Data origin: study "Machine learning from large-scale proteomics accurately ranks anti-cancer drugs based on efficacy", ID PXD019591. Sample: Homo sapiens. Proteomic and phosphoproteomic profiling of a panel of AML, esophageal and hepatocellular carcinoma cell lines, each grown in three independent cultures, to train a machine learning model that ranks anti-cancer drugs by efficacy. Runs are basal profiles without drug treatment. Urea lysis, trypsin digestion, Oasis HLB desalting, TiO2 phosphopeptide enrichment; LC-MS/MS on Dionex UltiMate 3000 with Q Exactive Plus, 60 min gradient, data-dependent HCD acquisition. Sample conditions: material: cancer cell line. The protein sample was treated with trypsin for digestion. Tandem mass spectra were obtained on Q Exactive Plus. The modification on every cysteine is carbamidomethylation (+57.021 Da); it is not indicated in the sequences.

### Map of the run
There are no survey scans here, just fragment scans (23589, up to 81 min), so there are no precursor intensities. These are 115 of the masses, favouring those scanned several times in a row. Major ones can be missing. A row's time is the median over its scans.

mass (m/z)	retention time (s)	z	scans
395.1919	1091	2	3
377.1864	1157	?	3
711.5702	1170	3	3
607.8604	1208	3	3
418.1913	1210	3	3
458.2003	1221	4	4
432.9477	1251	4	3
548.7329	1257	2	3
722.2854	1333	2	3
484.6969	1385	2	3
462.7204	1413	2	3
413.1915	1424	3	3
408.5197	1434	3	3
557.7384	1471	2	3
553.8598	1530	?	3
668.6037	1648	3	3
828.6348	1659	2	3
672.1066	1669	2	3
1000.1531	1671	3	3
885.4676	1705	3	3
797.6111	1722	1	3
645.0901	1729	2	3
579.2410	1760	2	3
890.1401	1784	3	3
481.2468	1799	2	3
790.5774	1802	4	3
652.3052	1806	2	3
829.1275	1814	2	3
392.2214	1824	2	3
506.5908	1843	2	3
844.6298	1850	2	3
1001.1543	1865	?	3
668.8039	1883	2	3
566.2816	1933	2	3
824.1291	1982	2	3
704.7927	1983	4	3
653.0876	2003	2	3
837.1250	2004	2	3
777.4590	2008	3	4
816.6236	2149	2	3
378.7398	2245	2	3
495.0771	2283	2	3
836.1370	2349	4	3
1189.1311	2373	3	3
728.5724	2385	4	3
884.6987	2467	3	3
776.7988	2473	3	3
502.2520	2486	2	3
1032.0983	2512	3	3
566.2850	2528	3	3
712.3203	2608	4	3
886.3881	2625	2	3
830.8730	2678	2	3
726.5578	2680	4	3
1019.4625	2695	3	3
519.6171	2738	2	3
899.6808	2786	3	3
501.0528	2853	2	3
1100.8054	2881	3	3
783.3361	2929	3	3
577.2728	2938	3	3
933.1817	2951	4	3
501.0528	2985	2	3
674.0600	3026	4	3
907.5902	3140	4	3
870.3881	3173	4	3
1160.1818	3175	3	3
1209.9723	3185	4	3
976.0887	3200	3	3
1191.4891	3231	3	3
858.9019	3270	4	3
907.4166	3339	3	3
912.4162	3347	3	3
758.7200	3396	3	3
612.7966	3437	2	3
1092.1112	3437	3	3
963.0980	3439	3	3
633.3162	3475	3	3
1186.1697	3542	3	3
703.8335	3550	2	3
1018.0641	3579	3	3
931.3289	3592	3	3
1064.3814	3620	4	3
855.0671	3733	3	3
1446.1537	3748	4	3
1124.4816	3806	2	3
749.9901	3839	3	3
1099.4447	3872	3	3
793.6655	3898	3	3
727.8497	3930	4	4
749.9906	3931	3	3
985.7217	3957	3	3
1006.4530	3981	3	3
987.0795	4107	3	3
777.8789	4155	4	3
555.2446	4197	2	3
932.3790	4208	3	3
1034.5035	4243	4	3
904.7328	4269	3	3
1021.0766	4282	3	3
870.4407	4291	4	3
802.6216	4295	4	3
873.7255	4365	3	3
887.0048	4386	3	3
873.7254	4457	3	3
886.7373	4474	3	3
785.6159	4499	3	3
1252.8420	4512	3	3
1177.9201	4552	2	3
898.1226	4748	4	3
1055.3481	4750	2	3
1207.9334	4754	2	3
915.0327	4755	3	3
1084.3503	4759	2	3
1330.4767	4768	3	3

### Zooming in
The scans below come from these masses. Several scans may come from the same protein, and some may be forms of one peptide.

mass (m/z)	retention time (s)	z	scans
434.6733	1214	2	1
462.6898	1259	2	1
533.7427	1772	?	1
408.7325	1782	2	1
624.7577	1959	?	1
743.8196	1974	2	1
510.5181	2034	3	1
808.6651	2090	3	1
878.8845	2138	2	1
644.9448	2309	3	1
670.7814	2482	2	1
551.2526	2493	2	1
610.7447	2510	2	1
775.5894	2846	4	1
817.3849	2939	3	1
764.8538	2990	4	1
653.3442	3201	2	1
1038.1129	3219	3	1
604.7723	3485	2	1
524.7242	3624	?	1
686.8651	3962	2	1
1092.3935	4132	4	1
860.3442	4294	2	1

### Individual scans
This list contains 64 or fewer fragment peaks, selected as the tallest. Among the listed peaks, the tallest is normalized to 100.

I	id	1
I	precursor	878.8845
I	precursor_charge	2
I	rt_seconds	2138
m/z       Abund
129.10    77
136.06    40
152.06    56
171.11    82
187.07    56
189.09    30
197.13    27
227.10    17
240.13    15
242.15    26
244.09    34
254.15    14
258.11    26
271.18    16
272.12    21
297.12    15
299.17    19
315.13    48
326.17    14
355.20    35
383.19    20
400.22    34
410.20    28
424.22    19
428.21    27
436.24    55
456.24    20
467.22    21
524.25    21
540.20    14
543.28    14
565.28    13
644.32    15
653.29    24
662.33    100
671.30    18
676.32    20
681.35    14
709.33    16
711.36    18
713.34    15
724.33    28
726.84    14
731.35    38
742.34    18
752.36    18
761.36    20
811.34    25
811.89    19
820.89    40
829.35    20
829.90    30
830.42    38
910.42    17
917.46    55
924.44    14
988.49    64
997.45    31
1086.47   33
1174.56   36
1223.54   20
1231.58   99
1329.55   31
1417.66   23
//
Suggested sequence: LGAGEGGEASVS(+79.97)PEKTST 98%
Peak annotations:
- b2, 171.11
- int(GE), 187.07
- y2-H2O, 189.09
- int(PE), 227.10
- b3, 242.15
- int(GEG), 244.09
- int(AGE), 258.11
- a4, 271.18
- b4, 299.17
- int(GAGE), 315.13
- int(PEK), 355.20
- a5, 400.22
- b5-H2O, 410.20
- b5, 428.21
- y4, 436.24
- int(PEKT), 456.24
- b6-H2O, 467.22
- b7-H2O, 524.25
- int(PEKTS), 543.28
- y5, 565.28
- y6-H2O, 644.32
- b8-H2O, 653.29
- y6, 662.33
- b8, 671.30
- b15-H3PO4(2+), 676.32
- y15-H3PO4(2+), 709.33
- b9-H2O, 724.33
- b16-H3PO4(2+), 726.84
- y7-H3PO4, 731.35
- b9, 742.34
- precursor-H3PO4(2+), 829.90
- y8-H3PO4, 830.42
- b11-H2O, 910.42
- y9-H3PO4, 917.46
- y10-H3PO4, 988.49
- b12-H3PO4, 997.45
- y10, 1086.47
- y12-H3PO4, 1174.56
- b14-H3PO4, 1223.54
- y13-H3PO4, 1231.58
- y13, 1329.55
- y15-H3PO4, 1417.66

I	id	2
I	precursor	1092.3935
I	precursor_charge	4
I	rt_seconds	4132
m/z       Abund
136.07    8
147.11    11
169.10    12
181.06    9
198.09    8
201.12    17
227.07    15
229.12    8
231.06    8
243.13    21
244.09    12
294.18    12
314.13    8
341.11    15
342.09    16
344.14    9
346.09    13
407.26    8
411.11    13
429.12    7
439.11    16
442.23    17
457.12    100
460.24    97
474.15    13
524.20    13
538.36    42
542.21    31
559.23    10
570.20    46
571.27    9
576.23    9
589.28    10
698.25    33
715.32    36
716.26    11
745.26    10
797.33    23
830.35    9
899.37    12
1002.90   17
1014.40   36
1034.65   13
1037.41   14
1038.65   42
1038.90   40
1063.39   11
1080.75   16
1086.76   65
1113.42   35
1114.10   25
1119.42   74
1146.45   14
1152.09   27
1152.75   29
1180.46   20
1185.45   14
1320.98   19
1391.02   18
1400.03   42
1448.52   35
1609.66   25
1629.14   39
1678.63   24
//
Suggested sequence: QDDDLEVPAY(+79.97)EDIFRDEEEDEEHS(+79.97)GNDSDGS(+79.97)EPSEK 50%; else QDDDLEVPAY(+79.97)EDIFRDEEEDEEHSGNDS(+79.97)DGS(+79.97)EPSEK 30%; else QDDDLEVPAYEDIFRDEEEDEEHS(+79.97)GNDS(+79.97)DGS(+79.97)EPSEK 10%
Positional isomers that this scan does not fully resolve.
Peak annotations for the first candidate:
- imm. Y, 136.07
- y1, 147.11
- b2-NH3, 227.07
- b2, 244.09
- int(EPS), 314.13
- b3-H2O, 341.11
- b3-NH3, 342.09
- int(DDL), 344.14
- int(DDD), 346.09
- y4-H2O, 442.23
- b4-NH3, 457.12
- y4, 460.24
- b4, 474.15
- b5-NH3, 570.20
- y5-H2O, 571.27
- y5, 589.28
- b6-H2O, 698.25
- y7-H3PO4, 715.32
- b7-H2O, 797.33
- y8-H3PO4, 830.35
- y11-H3PO4, 1146.45
- y24-H3PO4(2+), 1400.03

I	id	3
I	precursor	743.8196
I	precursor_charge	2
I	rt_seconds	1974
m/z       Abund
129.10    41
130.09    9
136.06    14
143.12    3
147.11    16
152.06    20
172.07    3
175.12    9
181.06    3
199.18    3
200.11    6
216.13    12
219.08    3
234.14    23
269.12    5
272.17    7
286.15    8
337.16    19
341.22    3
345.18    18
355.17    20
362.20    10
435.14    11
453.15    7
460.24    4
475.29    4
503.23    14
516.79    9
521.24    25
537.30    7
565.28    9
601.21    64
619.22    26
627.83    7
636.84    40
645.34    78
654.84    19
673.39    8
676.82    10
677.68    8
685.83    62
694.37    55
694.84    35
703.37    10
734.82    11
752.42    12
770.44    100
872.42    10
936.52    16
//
Suggested sequence: ERS(+79.97)PS(+79.97)PPTIQSK 99%
Peak annotations:
- y1-H2O, 129.10
- y1-NH3, 130.09
- y1, 147.11
- y2-H2O, 216.13
- y2, 234.14
- b2-NH3, 269.12
- b2, 286.15
- y3-NH3, 345.18
- b3-H3PO4, 355.17
- y3, 362.20
- b3-H2O, 435.14
- b3, 453.15
- y4, 475.29
- int(PPTIQ), 537.30
- b5-H3PO4, 619.22
- y6, 673.39
- precursor-H3PO4(2+), 694.84
- precursor-H2O(2+), 734.82
- y7-H2O, 752.42
- y7, 770.44
- y9-H3PO4, 936.52

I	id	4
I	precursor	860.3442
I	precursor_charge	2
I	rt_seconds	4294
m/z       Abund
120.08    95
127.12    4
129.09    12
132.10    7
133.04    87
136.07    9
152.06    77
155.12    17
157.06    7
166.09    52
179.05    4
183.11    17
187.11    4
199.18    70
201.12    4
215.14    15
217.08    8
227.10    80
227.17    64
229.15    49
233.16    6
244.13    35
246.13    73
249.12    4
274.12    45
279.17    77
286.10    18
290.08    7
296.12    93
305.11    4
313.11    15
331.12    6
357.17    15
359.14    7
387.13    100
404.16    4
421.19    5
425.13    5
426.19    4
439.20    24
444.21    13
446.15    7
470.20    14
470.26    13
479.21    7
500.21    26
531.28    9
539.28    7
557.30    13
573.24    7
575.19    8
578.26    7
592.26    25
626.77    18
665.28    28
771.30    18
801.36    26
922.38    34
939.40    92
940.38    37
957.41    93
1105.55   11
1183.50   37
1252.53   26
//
Suggested sequence: ILENSEDSS(+79.97)PECLF 65%; else ILENSEDS(+79.97)SPECLF 35%
Positional isomers that this scan does not fully resolve.
Peak annotations for the first candidate:
- imm. F, 120.08
- imm. C(cam), 133.04
- y1, 166.09
- a2, 199.18
- b2, 227.17
- y2, 279.17
- int(ENS-H2O), 313.11
- int(ENS), 331.12
- int(LEN), 357.17
- int(PEC), 387.13
- y3-H2O, 421.19
- y3, 439.20
- int(NSED), 446.15
- b4, 470.26
- int(PECL), 500.21
- b5-H2O, 539.28
- b5, 557.30
- y5, 665.28
- b7, 801.36
- b9-H3PO4, 957.41
- b11-H3PO4, 1183.50

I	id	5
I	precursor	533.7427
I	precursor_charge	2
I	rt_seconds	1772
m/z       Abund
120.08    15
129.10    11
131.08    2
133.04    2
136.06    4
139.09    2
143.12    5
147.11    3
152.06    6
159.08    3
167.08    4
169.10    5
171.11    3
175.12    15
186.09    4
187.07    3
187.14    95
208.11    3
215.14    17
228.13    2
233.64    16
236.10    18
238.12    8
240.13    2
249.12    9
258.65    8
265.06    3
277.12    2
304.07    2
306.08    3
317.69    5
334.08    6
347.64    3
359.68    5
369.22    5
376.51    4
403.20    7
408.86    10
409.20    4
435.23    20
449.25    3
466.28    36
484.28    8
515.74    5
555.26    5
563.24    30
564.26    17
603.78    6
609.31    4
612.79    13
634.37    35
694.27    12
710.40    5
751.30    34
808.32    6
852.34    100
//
Suggested sequence: TITGMCNNR 99%
Peak annotations:
- int(TG-CO), 131.08
- imm. C(cam), 133.04
- int(TG), 159.08
- y1, 175.12
- a2, 187.14
- b2, 215.14
- y5(2+), 347.64
- y3, 403.20
- y4, 563.24
- y5, 694.27
- y6, 751.30
- y7, 852.34

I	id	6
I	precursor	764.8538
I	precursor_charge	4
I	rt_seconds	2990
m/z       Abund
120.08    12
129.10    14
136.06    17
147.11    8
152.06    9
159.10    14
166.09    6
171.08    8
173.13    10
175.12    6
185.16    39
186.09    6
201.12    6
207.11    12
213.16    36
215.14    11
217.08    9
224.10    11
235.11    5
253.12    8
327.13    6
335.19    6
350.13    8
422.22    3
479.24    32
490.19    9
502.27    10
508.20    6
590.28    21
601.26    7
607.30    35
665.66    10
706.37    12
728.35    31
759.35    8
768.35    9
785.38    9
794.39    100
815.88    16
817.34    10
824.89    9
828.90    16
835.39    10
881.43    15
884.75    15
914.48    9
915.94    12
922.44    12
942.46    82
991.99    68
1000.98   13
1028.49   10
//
Suggested sequence: S(+79.97)TQTAEDKEEPLHSIISSTESVQGSTSK 35%; else ST(+79.97)QTAEDKEEPLHSIISSTESVQGSTSK 30%; else STQT(+79.97)AEDKEEPLHSIISSTESVQGSTSK 15%; else STQTAEDKEEPLHS(+79.97)IISSTESVQGSTSK 5%
Positional isomers that this scan does not fully resolve.
Peak annotations for the first candidate:
- y1-H2O, 129.10
- y1, 147.11
- b2-H3PO4, 171.08
- y3, 335.19
- y4, 422.22
- y5, 479.24
- y6-NH3, 590.28
- y6, 607.30
- y7, 706.37
- b14-H3PO4(2+), 768.35
- b14(2+), 817.34
- b15-H3PO4(2+), 824.89
- b16-H3PO4(2+), 881.43
- y9, 922.44

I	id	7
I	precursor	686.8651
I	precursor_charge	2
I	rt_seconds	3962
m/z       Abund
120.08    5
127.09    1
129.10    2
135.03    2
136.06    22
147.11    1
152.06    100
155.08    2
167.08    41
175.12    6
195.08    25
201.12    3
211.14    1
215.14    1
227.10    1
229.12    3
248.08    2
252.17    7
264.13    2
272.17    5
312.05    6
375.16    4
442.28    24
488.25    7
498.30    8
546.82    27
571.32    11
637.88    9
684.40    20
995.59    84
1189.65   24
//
Suggested sequence: LS(+79.97)PPTLLEGPLR 99%
Peak annotations:
- int(GP-CO), 127.09
- int(GP), 155.08
- y1, 175.12
- int(PL), 211.14
- int(TL), 215.14
- y4, 442.28
- y9(2+), 498.30
- y10(2+), 546.82
- y5, 571.32
- y6, 684.40
- y9, 995.59

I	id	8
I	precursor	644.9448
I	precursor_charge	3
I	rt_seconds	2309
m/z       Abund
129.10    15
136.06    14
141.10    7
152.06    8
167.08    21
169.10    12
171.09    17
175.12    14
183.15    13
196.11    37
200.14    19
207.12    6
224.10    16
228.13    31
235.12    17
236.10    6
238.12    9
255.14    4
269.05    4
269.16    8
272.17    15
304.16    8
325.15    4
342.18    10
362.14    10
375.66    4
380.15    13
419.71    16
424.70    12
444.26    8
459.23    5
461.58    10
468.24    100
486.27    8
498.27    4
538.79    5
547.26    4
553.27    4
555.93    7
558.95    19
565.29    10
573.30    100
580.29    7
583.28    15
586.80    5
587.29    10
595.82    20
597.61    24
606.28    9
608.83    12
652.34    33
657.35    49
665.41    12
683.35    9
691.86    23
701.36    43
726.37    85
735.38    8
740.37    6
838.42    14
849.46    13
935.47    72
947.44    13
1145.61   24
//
Suggested sequence: TS(+79.97)PSS(+79.97)PAPLPHQEATPR 85%; else T(+79.97)SPSS(+79.97)PAPLPHQEATPR 10%
Positional isomers that this scan does not fully resolve.
Peak annotations for the first candidate:
- y1, 175.12
- int(PH-CO), 207.12
- int(PH), 235.12
- y2-NH3, 255.14
- b2, 269.05
- y2, 272.17
- y6-H2O(2+), 342.18
- y7(2+), 419.71
- y4, 444.26
- y8-H2O(2+), 459.23
- y8(2+), 468.24
- y11(2+), 608.83
- y12(2+), 657.35
- y6-H2O, 683.35
- y13-H3PO4(2+), 691.86
- y6, 701.36
- y14-H3PO4(2+), 735.38
- y7, 838.42
- y8, 935.47
- y10, 1145.61

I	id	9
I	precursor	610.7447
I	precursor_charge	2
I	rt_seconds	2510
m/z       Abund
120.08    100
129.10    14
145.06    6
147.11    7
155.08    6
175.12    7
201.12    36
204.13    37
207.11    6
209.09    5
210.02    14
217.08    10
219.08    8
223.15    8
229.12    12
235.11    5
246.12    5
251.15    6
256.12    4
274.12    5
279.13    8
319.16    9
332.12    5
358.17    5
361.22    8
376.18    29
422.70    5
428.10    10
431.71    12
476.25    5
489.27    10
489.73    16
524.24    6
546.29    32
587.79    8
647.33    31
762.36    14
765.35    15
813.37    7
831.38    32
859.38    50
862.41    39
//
Suggested sequence: GSFS(+79.97)DTGLGDGK 99%
Peak annotations:
- imm. F, 120.08
- y1-H2O, 129.10
- b2, 145.06
- y1, 147.11
- y2, 204.13
- int(SF-CO), 207.11
- int(DT), 217.08
- int(SF), 235.11
- b3-H2O, 274.12
- y3, 319.16
- y4-H2O, 358.17
- y4, 376.18
- y5, 489.27
- y10-H3PO4(2+), 489.73
- y6, 546.29
- y7, 647.33
- y8, 762.36
- y9-H3PO4, 831.38

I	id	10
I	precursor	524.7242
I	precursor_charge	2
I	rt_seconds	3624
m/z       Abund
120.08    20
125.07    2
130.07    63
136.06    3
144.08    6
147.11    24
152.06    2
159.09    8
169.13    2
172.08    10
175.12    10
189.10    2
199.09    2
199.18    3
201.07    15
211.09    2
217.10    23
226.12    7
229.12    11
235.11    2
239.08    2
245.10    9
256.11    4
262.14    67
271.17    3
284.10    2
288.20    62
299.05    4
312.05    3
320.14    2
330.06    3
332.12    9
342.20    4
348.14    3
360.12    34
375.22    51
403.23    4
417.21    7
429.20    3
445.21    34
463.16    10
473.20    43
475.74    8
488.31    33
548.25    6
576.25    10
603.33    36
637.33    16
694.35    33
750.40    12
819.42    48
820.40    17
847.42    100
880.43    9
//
Suggested sequence: MS(+79.97)FDIIDK 99%
Peak annotations:
- imm. F, 120.08
- y1, 147.11
- b2-H3PO4, 201.07
- y2, 262.14
- b2, 299.05
- int(DII), 342.20
- b3-H3PO4, 348.14
- y3, 375.22
- b4-H3PO4, 463.16
- y4, 488.31
- b5-H3PO4, 576.25
- y5, 603.33
- y6, 750.40
- y7-H3PO4, 819.42

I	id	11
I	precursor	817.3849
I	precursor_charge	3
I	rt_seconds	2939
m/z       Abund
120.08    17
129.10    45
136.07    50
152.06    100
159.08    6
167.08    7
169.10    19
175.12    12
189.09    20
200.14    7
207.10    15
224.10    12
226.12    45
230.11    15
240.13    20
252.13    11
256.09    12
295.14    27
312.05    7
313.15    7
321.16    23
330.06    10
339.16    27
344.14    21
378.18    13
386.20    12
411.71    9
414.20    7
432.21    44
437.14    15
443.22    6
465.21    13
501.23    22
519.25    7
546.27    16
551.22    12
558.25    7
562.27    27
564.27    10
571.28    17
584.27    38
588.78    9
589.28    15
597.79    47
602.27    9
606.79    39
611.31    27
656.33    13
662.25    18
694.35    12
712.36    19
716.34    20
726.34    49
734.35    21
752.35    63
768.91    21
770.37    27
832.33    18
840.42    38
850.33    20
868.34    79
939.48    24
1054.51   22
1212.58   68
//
Suggested sequence: KQEGPATQVDSAVGTLPATS(+79.97)PQST 95%
Peak annotations:
- int(SA), 159.08
- y2-H2O, 189.09
- y2, 207.10
- int(PQ), 226.12
- int(TQ), 230.11
- b2-NH3, 240.13
- int(PQS-H2O), 295.14
- int(PQS), 313.15
- b3, 386.20
- b8-H2O(2+), 411.71
- y4-H2O, 414.20
- y4, 432.21
- int(PATS(+79.97)), 437.14
- b4, 443.22
- y5-H3PO4, 501.23
- b10-NH3(2+), 519.25
- b11-H2O(2+), 562.27
- b11(2+), 571.28
- b12-H2O(2+), 597.79
- y6-H3PO4, 602.27
- b12(2+), 606.79
- b6, 611.31
- b13(2+), 656.33
- int(PATS(+79.97)PQ), 662.25
- b7-H2O, 694.35
- b7, 712.36
- y8-H3PO4, 770.37
- b8, 840.42
- y8-H2O, 850.33
- y8, 868.34
- b9, 939.48
- b10, 1054.51
- b12, 1212.58

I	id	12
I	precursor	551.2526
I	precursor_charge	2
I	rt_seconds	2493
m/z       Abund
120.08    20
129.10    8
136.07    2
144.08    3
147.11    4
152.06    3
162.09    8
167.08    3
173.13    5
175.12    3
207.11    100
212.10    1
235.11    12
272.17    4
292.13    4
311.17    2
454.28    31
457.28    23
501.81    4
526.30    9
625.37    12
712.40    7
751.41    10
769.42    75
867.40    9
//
Suggested sequence: SFGSVS(+79.97)PGGVK 80%
Peak annotations:
- imm. F, 120.08
- y1-H2O, 129.10
- y1, 147.11
- a2, 207.11
- int(PGG), 212.10
- b2, 235.11
- b3, 292.13
- int(PGGV), 311.17
- y5, 457.28
- y6-H3PO4, 526.30
- y7-H3PO4, 625.37
- y8-H3PO4, 712.40
- y9-H3PO4, 769.42
- y9, 867.40

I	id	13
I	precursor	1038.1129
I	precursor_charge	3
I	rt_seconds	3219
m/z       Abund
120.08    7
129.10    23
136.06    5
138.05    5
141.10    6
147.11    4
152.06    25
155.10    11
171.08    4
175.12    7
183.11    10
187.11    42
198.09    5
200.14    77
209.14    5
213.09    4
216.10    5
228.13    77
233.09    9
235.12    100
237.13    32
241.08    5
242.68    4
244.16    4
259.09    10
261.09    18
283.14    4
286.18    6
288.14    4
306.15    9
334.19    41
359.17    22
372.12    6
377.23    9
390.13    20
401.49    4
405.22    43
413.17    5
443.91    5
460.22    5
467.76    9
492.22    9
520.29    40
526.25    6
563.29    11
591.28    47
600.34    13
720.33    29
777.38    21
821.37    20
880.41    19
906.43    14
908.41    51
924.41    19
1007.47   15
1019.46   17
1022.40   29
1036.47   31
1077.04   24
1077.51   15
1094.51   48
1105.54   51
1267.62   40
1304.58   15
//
Suggested sequence: NIMTQQKDS(+79.97)FEMEEVQSTEGEAPHVPA 75%; else NIMT(+79.97)QQKDSFEMEEVQSTEGEAPHVPA 15%
Positional isomers that this scan does not fully resolve.
Peak annotations for the first candidate:
- imm. F, 120.08
- y2, 187.11
- a2, 200.14
- b2, 228.13
- y3, 286.18
- int(APH), 306.15
- int(PHV), 334.19
- b3, 359.17
- int(EME-H2O), 372.12
- int(EME), 390.13
- y4-H2O, 405.22
- b4, 460.22
- y5, 520.29
- y8, 777.38
- y9, 906.43
- y10, 1007.47
- y11, 1094.51
- b11-H3PO4, 1304.58

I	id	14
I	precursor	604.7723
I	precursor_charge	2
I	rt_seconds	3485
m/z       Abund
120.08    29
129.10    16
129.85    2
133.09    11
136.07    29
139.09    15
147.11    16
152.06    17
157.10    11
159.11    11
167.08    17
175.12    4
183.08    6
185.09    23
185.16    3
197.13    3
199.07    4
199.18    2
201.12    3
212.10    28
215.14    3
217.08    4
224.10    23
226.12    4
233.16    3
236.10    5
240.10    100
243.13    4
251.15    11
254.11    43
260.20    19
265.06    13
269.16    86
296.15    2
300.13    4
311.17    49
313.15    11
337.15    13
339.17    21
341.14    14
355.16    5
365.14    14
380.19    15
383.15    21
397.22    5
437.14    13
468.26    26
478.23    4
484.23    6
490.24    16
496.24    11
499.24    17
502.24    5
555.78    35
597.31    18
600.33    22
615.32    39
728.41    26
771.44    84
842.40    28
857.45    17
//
Suggested sequence: S(+79.97)PSELFAQHI 95%; else SPS(+79.97)ELFAQHI 5%
Positional isomers that this scan does not fully resolve.
Peak annotations for the first candidate:
- imm. F, 120.08
- b2-H3PO4, 167.08
- y2-H2O, 251.15
- b3-H3PO4, 254.11
- b2, 265.06
- y2, 269.16
- y3-NH3, 380.19
- b4-H3PO4, 383.15
- y3, 397.22
- y4, 468.26
- int(FAQH), 484.23
- b9-H3PO4(2+), 490.24
- b5-H3PO4, 496.24
- precursor-H3PO4(2+), 555.78
- y5, 615.32
- y6, 728.41
- b8-H3PO4, 842.40
- y7, 857.45

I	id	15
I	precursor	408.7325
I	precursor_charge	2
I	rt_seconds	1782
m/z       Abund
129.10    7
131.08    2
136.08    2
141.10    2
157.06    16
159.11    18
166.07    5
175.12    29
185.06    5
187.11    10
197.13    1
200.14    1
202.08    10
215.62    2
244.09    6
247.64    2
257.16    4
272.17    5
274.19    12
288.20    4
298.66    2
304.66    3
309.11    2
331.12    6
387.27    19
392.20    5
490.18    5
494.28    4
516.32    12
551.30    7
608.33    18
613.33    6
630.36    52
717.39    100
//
Suggested sequence: VSNEIVR 99%
Peak annotations:
- a2, 159.11
- y1, 175.12
- b2, 187.11
- int(SN), 202.08
- int(NE), 244.09
- y2-NH3, 257.16
- y2, 274.19
- int(SNE), 331.12
- y3, 387.27
- y4, 516.32
- y5-NH3, 613.33
- y5, 630.36
- y6, 717.39

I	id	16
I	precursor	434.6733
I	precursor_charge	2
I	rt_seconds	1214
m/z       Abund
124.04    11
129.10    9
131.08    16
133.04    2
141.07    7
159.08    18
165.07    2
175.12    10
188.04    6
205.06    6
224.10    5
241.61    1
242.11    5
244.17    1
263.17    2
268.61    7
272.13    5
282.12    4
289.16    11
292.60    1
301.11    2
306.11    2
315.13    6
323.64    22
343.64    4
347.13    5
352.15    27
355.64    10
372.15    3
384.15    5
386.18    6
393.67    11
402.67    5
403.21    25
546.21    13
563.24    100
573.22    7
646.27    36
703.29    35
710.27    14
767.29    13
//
Compared with scan 5, this peptide measures about 198.14 Da lighter. The peaks in common include scan 5's y1, y3 and y4.
Suggested sequence: TGM(+15.99)CNNR 99%
Peak annotations:
- a2, 131.08
- imm. C(cam), 133.04
- b2-H2O, 141.07
- b2, 159.08
- y1, 175.12
- int(GM(+15.99)), 205.06
- b3-CH4SO, 242.11
- y2-NH3, 272.13
- y4(2+), 282.12
- y2, 289.16
- b3, 306.11
- y5-CH4SO(2+), 323.64
- y5-NH3(2+), 347.13
- y6-CH4SO(2+), 352.15
- y5(2+), 355.64
- y6(2+), 384.15
- y3-NH3, 386.18
- precursor-CH4SO(2+), 402.67
- y3, 403.21
- y4-NH3, 546.21
- y4, 563.24
- y5-CH4SO, 646.27
- y6-CH4SO, 703.29
- y5, 710.27
- y6, 767.29

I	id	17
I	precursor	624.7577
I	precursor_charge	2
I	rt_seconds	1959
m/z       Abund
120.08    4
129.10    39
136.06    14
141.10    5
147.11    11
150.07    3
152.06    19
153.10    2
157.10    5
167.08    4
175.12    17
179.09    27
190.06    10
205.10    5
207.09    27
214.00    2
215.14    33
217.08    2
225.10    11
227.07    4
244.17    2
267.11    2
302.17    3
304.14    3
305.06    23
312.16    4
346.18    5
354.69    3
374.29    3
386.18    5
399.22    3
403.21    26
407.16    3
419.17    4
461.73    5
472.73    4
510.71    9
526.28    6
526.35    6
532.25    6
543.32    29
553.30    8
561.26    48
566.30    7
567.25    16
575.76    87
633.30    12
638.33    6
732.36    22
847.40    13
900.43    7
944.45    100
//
Suggested sequence: S(+79.97)HPDVTEPMR 99%
Peak annotations:
- y1, 175.12
- b2-H3PO4, 207.09
- b3-H3PO4, 304.14
- b2, 305.06
- int(PDV), 312.16
- y3-NH3, 386.18
- y3, 403.21
- b4-H3PO4, 419.17
- y8(2+), 472.73
- y4, 532.25
- precursor-H3PO4(2+), 575.76
- y5, 633.30
- y6, 732.36
- y7, 847.40
- y8, 944.45

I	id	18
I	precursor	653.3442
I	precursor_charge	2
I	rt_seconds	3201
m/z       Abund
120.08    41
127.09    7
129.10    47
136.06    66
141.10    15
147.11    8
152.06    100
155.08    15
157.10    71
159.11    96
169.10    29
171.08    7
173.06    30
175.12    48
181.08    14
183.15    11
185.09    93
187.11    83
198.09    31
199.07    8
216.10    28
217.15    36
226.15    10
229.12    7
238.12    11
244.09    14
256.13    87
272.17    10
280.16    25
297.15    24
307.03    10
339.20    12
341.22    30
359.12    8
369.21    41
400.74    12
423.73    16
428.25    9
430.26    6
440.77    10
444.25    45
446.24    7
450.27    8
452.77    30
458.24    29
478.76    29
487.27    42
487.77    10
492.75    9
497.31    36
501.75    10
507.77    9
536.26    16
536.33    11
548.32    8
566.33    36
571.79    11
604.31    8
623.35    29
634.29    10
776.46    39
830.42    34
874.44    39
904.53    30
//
Suggested sequence: SPALKS(+79.97)PLQSVV 99%
Peak annotations:
- a2, 157.10
- b2, 185.09
- y2, 217.15
- b3-H2O, 238.12
- b3, 256.13
- int(PLQ), 339.20
- a4, 341.22
- b4, 369.21
- int(LQSV), 428.25
- b9-H3PO4(2+), 452.77
- b9-H2O(2+), 492.75
- b5, 497.31
- b9(2+), 501.75
- b10-H2O(2+), 536.26
- b6-H3PO4, 566.33
- b8-H3PO4, 776.46
- b8, 874.44
- b9-H3PO4, 904.53

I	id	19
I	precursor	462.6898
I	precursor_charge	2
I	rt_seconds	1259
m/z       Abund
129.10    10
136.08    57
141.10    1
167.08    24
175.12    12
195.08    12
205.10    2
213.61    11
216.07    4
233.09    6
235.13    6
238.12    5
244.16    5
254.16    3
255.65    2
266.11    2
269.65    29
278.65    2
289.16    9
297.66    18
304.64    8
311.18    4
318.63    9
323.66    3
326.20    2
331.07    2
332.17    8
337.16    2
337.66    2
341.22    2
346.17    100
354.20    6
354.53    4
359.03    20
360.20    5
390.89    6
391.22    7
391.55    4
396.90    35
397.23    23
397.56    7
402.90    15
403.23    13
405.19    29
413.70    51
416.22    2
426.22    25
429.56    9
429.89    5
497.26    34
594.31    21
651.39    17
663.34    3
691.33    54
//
Suggested sequence: YS(+79.97)PAHNR 99%
Peak annotations:
- imm. Y, 136.08
- y1, 175.12
- b2-H3PO4, 233.09
- y2, 289.16
- y5(2+), 297.66
- b2, 331.07
- y6-H3PO4(2+), 332.17
- precursor-H3PO4(2+), 413.70
- y3, 426.22
- y4, 497.26
- y5, 594.31
- y6-H3PO4, 663.34

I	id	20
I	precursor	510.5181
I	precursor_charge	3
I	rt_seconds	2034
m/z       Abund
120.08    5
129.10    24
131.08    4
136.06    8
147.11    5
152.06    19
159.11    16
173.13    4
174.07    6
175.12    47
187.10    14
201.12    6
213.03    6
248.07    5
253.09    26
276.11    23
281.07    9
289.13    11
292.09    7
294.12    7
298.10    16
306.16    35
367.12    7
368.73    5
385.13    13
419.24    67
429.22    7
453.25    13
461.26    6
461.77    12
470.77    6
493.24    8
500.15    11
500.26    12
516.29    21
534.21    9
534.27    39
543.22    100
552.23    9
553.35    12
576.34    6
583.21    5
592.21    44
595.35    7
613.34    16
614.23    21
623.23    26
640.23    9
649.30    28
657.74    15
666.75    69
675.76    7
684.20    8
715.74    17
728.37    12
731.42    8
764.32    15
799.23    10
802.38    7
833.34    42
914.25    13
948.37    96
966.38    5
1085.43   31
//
Suggested sequence: VSCHDS(+79.97)DDDIMR 99%
Peak annotations:
- a2, 159.11
- y1, 175.12
- int(SC), 248.07
- int(HD), 253.09
- y2-NH3, 289.13
- int(CH), 298.10
- y2, 306.16
- int(SCH-H2O), 367.12
- int(SCH), 385.13
- y3, 419.24
- int(SCHD), 500.15
- y4, 534.27
- y9-H3PO4(2+), 543.22
- y9-H2O(2+), 583.21
- y9(2+), 592.21
- y10-H3PO4(2+), 623.23
- y5, 649.30
- y11-H3PO4(2+), 666.75
- y11(2+), 715.74
- y6, 764.32
- y7-H3PO4, 833.34
- y8-H3PO4, 948.37
- y9-H3PO4, 1085.43

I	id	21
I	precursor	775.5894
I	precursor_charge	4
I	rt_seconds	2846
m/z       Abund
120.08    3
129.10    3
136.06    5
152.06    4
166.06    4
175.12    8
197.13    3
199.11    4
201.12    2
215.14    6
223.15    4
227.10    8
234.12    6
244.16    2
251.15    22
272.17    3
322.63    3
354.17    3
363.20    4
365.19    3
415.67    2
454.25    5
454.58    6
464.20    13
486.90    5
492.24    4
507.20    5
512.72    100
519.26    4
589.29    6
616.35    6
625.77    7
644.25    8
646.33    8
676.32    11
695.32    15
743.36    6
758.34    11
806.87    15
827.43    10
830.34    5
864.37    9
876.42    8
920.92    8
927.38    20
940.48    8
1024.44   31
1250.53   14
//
Suggested sequence: LHNGNAS(+79.97)PPRVPS(+79.97)PPPAPEPPWHCGDR 90%
Peak annotations:
- y1, 175.12
- int(VP), 197.13
- int(PE-CO), 199.11
- a2, 223.15
- int(PE), 227.10
- b2, 251.15
- y5(2+), 322.63
- int(PPPA), 363.20
- b3, 365.19
- y6(2+), 415.67
- y7(2+), 464.20
- int(PPAPE), 492.24
- y4, 507.20
- y8(2+), 512.72
- int(PPPAPE), 589.29
- y10(2+), 625.77
- y5, 644.25
- b7-H3PO4, 676.32
- b13-H3PO4(2+), 695.32
- y13(2+), 758.34
- y14(2+), 806.87
- y6, 830.34
- b17-H3PO4(2+), 876.42
- y7, 927.38
- y8, 1024.44
- y10, 1250.53

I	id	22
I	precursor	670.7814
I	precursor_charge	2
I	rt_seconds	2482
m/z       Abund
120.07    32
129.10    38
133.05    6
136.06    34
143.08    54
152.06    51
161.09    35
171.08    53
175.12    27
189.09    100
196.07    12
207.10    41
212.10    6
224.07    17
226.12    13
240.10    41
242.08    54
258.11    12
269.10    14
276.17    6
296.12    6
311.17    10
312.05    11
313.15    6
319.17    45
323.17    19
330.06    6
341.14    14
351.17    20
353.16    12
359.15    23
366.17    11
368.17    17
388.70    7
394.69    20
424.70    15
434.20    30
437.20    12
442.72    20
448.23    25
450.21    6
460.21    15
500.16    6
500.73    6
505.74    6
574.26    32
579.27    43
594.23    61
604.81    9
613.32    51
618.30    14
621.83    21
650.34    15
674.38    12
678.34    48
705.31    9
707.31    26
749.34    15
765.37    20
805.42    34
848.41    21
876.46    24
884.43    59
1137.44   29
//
Suggested sequence: ST(+79.97)STPNVHMVST 45%; else S(+79.97)TSTPNVHMVST 30%; else STS(+79.97)TPNVHMVST 10%; else STST(+79.97)PNVHMVST 10%
Positional isomers that this scan does not fully resolve.
Peak annotations for the first candidate:
- y1, 120.07
- b2-H3PO4, 171.08
- y2-H2O, 189.09
- y2, 207.10
- b3-H3PO4, 258.11
- int(PNV), 311.17
- int(TPN), 313.15
- b4-H3PO4, 359.15
- int(VHM), 368.17
- y4, 437.20
- y8(2+), 442.72
- int(PNVH), 448.23
- y5, 574.26
- int(PNVHM), 579.27
- int(PNVHMV), 678.34
- y8, 884.43

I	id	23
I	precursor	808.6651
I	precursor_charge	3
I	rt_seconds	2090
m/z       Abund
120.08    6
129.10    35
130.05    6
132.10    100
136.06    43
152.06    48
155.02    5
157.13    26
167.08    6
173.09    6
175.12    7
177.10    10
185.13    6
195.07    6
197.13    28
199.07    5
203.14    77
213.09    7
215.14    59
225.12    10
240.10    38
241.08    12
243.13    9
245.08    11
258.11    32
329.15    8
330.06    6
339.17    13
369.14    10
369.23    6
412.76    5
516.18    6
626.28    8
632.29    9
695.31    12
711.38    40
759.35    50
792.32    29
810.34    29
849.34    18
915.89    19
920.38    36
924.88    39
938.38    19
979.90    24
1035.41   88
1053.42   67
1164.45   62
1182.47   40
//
Suggested sequence: ELNSNHDGADETS(+79.97)EKEQQEAI 85%; else ELNSNHDGADET(+79.97)SEKEQQEAI 5%
Positional isomers that this scan does not fully resolve.
Peak annotations for the first candidate:
- y1, 132.10
- y2-H2O, 185.13
- y2, 203.14
- a2, 215.14
- b2-H2O, 225.12
- int(EQ-H2O), 240.10
- b2, 243.13
- int(DE), 245.08
- int(EQ), 258.11
- int(QEA), 329.15
- b3-H2O, 339.17
- b6, 695.31
- b7-H2O, 792.32
- b7, 810.34
- b8-H2O, 849.34
- b9-H2O, 920.38
- b10-H2O, 1035.41
- b10, 1053.42
- b11-H2O, 1164.45
- b11, 1182.47

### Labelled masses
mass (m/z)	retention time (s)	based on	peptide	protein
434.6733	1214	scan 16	TGM(+15.99)CNNR	MPO
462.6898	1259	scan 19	YS(+79.97)PAHNR	THRAP3
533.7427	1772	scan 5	TITGMCNNR	MPO
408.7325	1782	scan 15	VSNEIVR	MPO
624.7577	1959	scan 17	S(+79.97)HPDVTEPMR	RALGAPA2
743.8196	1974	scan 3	ERS(+79.97)PS(+79.97)PPTIQSK	GSE1
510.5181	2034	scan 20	VSCHDS(+79.97)DDDIMR	NOL8
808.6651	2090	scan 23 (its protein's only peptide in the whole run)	ELNSNHDGADETS(+79.97)EKEQQEAI (site uncertain)	SET (rests on one peptide)
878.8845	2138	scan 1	LGAGEGGEASVS(+79.97)PEKTST	TCOF1
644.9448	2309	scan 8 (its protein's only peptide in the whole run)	TS(+79.97)PSS(+79.97)PAPLPHQEATPR (site uncertain)	SLC4A2 (rests on one peptide)
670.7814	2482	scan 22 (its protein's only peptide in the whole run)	ST(+79.97)STPNVHMVST (site uncertain)	ARAF (or a close relative) (rests on one peptide)
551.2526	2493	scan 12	SFGSVS(+79.97)PGGVK (uncertain)	EPB41L3, if the peptide is right
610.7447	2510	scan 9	GSFS(+79.97)DTGLGDGK	THRAP3
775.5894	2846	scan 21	LHNGNAS(+79.97)PPRVPS(+79.97)PPPAPEPPWHCGDR	KHNYN
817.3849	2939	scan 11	KQEGPATQVDSAVGTLPATS(+79.97)PQST	a variant or close relative of TCOF1
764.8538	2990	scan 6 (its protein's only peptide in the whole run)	S(+79.97)TQTAEDKEEPLHSIISSTESVQGSTSK (site uncertain)	TRAP1 (rests on one peptide)
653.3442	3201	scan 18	SPALKS(+79.97)PLQSVV	THRAP3
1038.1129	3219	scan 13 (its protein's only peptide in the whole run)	NIMTQQKDS(+79.97)FEMEEVQSTEGEAPHVPA (site uncertain)	ITPRID2 (rests on one peptide)
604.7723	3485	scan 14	S(+79.97)PSELFAQHI (site uncertain)	THRAP3
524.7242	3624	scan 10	MS(+79.97)FDIIDK	SUGP2
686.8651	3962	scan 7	LS(+79.97)PPTLLEGPLR	MIA2
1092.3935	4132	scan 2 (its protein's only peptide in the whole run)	QDDDLEVPAY(+79.97)EDIFRDEEEDEEHS(+79.97)GNDSDGS(+79.97)EPSEK (site uncertain)	CDC45 (rests on one peptide)
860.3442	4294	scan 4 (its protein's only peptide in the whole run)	ILENSEDSS(+79.97)PECLF (site uncertain)	HELLS (rests on one peptide)

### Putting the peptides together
- Scans 1 and 11: 2 peptides of Treacle protein (TCOF1, Q13428) or of its close relatives.
- Scans 5, 15 and 16: 3 peptides of Myeloperoxidase (MPO, P05164). These scans cover residues 175-183 and 230-236 of its 745 residues.
- Scans 9, 14, 18 and 19: 4 peptides of Thyroid hormone receptor-associated protein 3 (THRAP3, Q9Y2W1). These scans cover residues 54-60, 248-259, 376-387 and 622-631 of its 955 residues.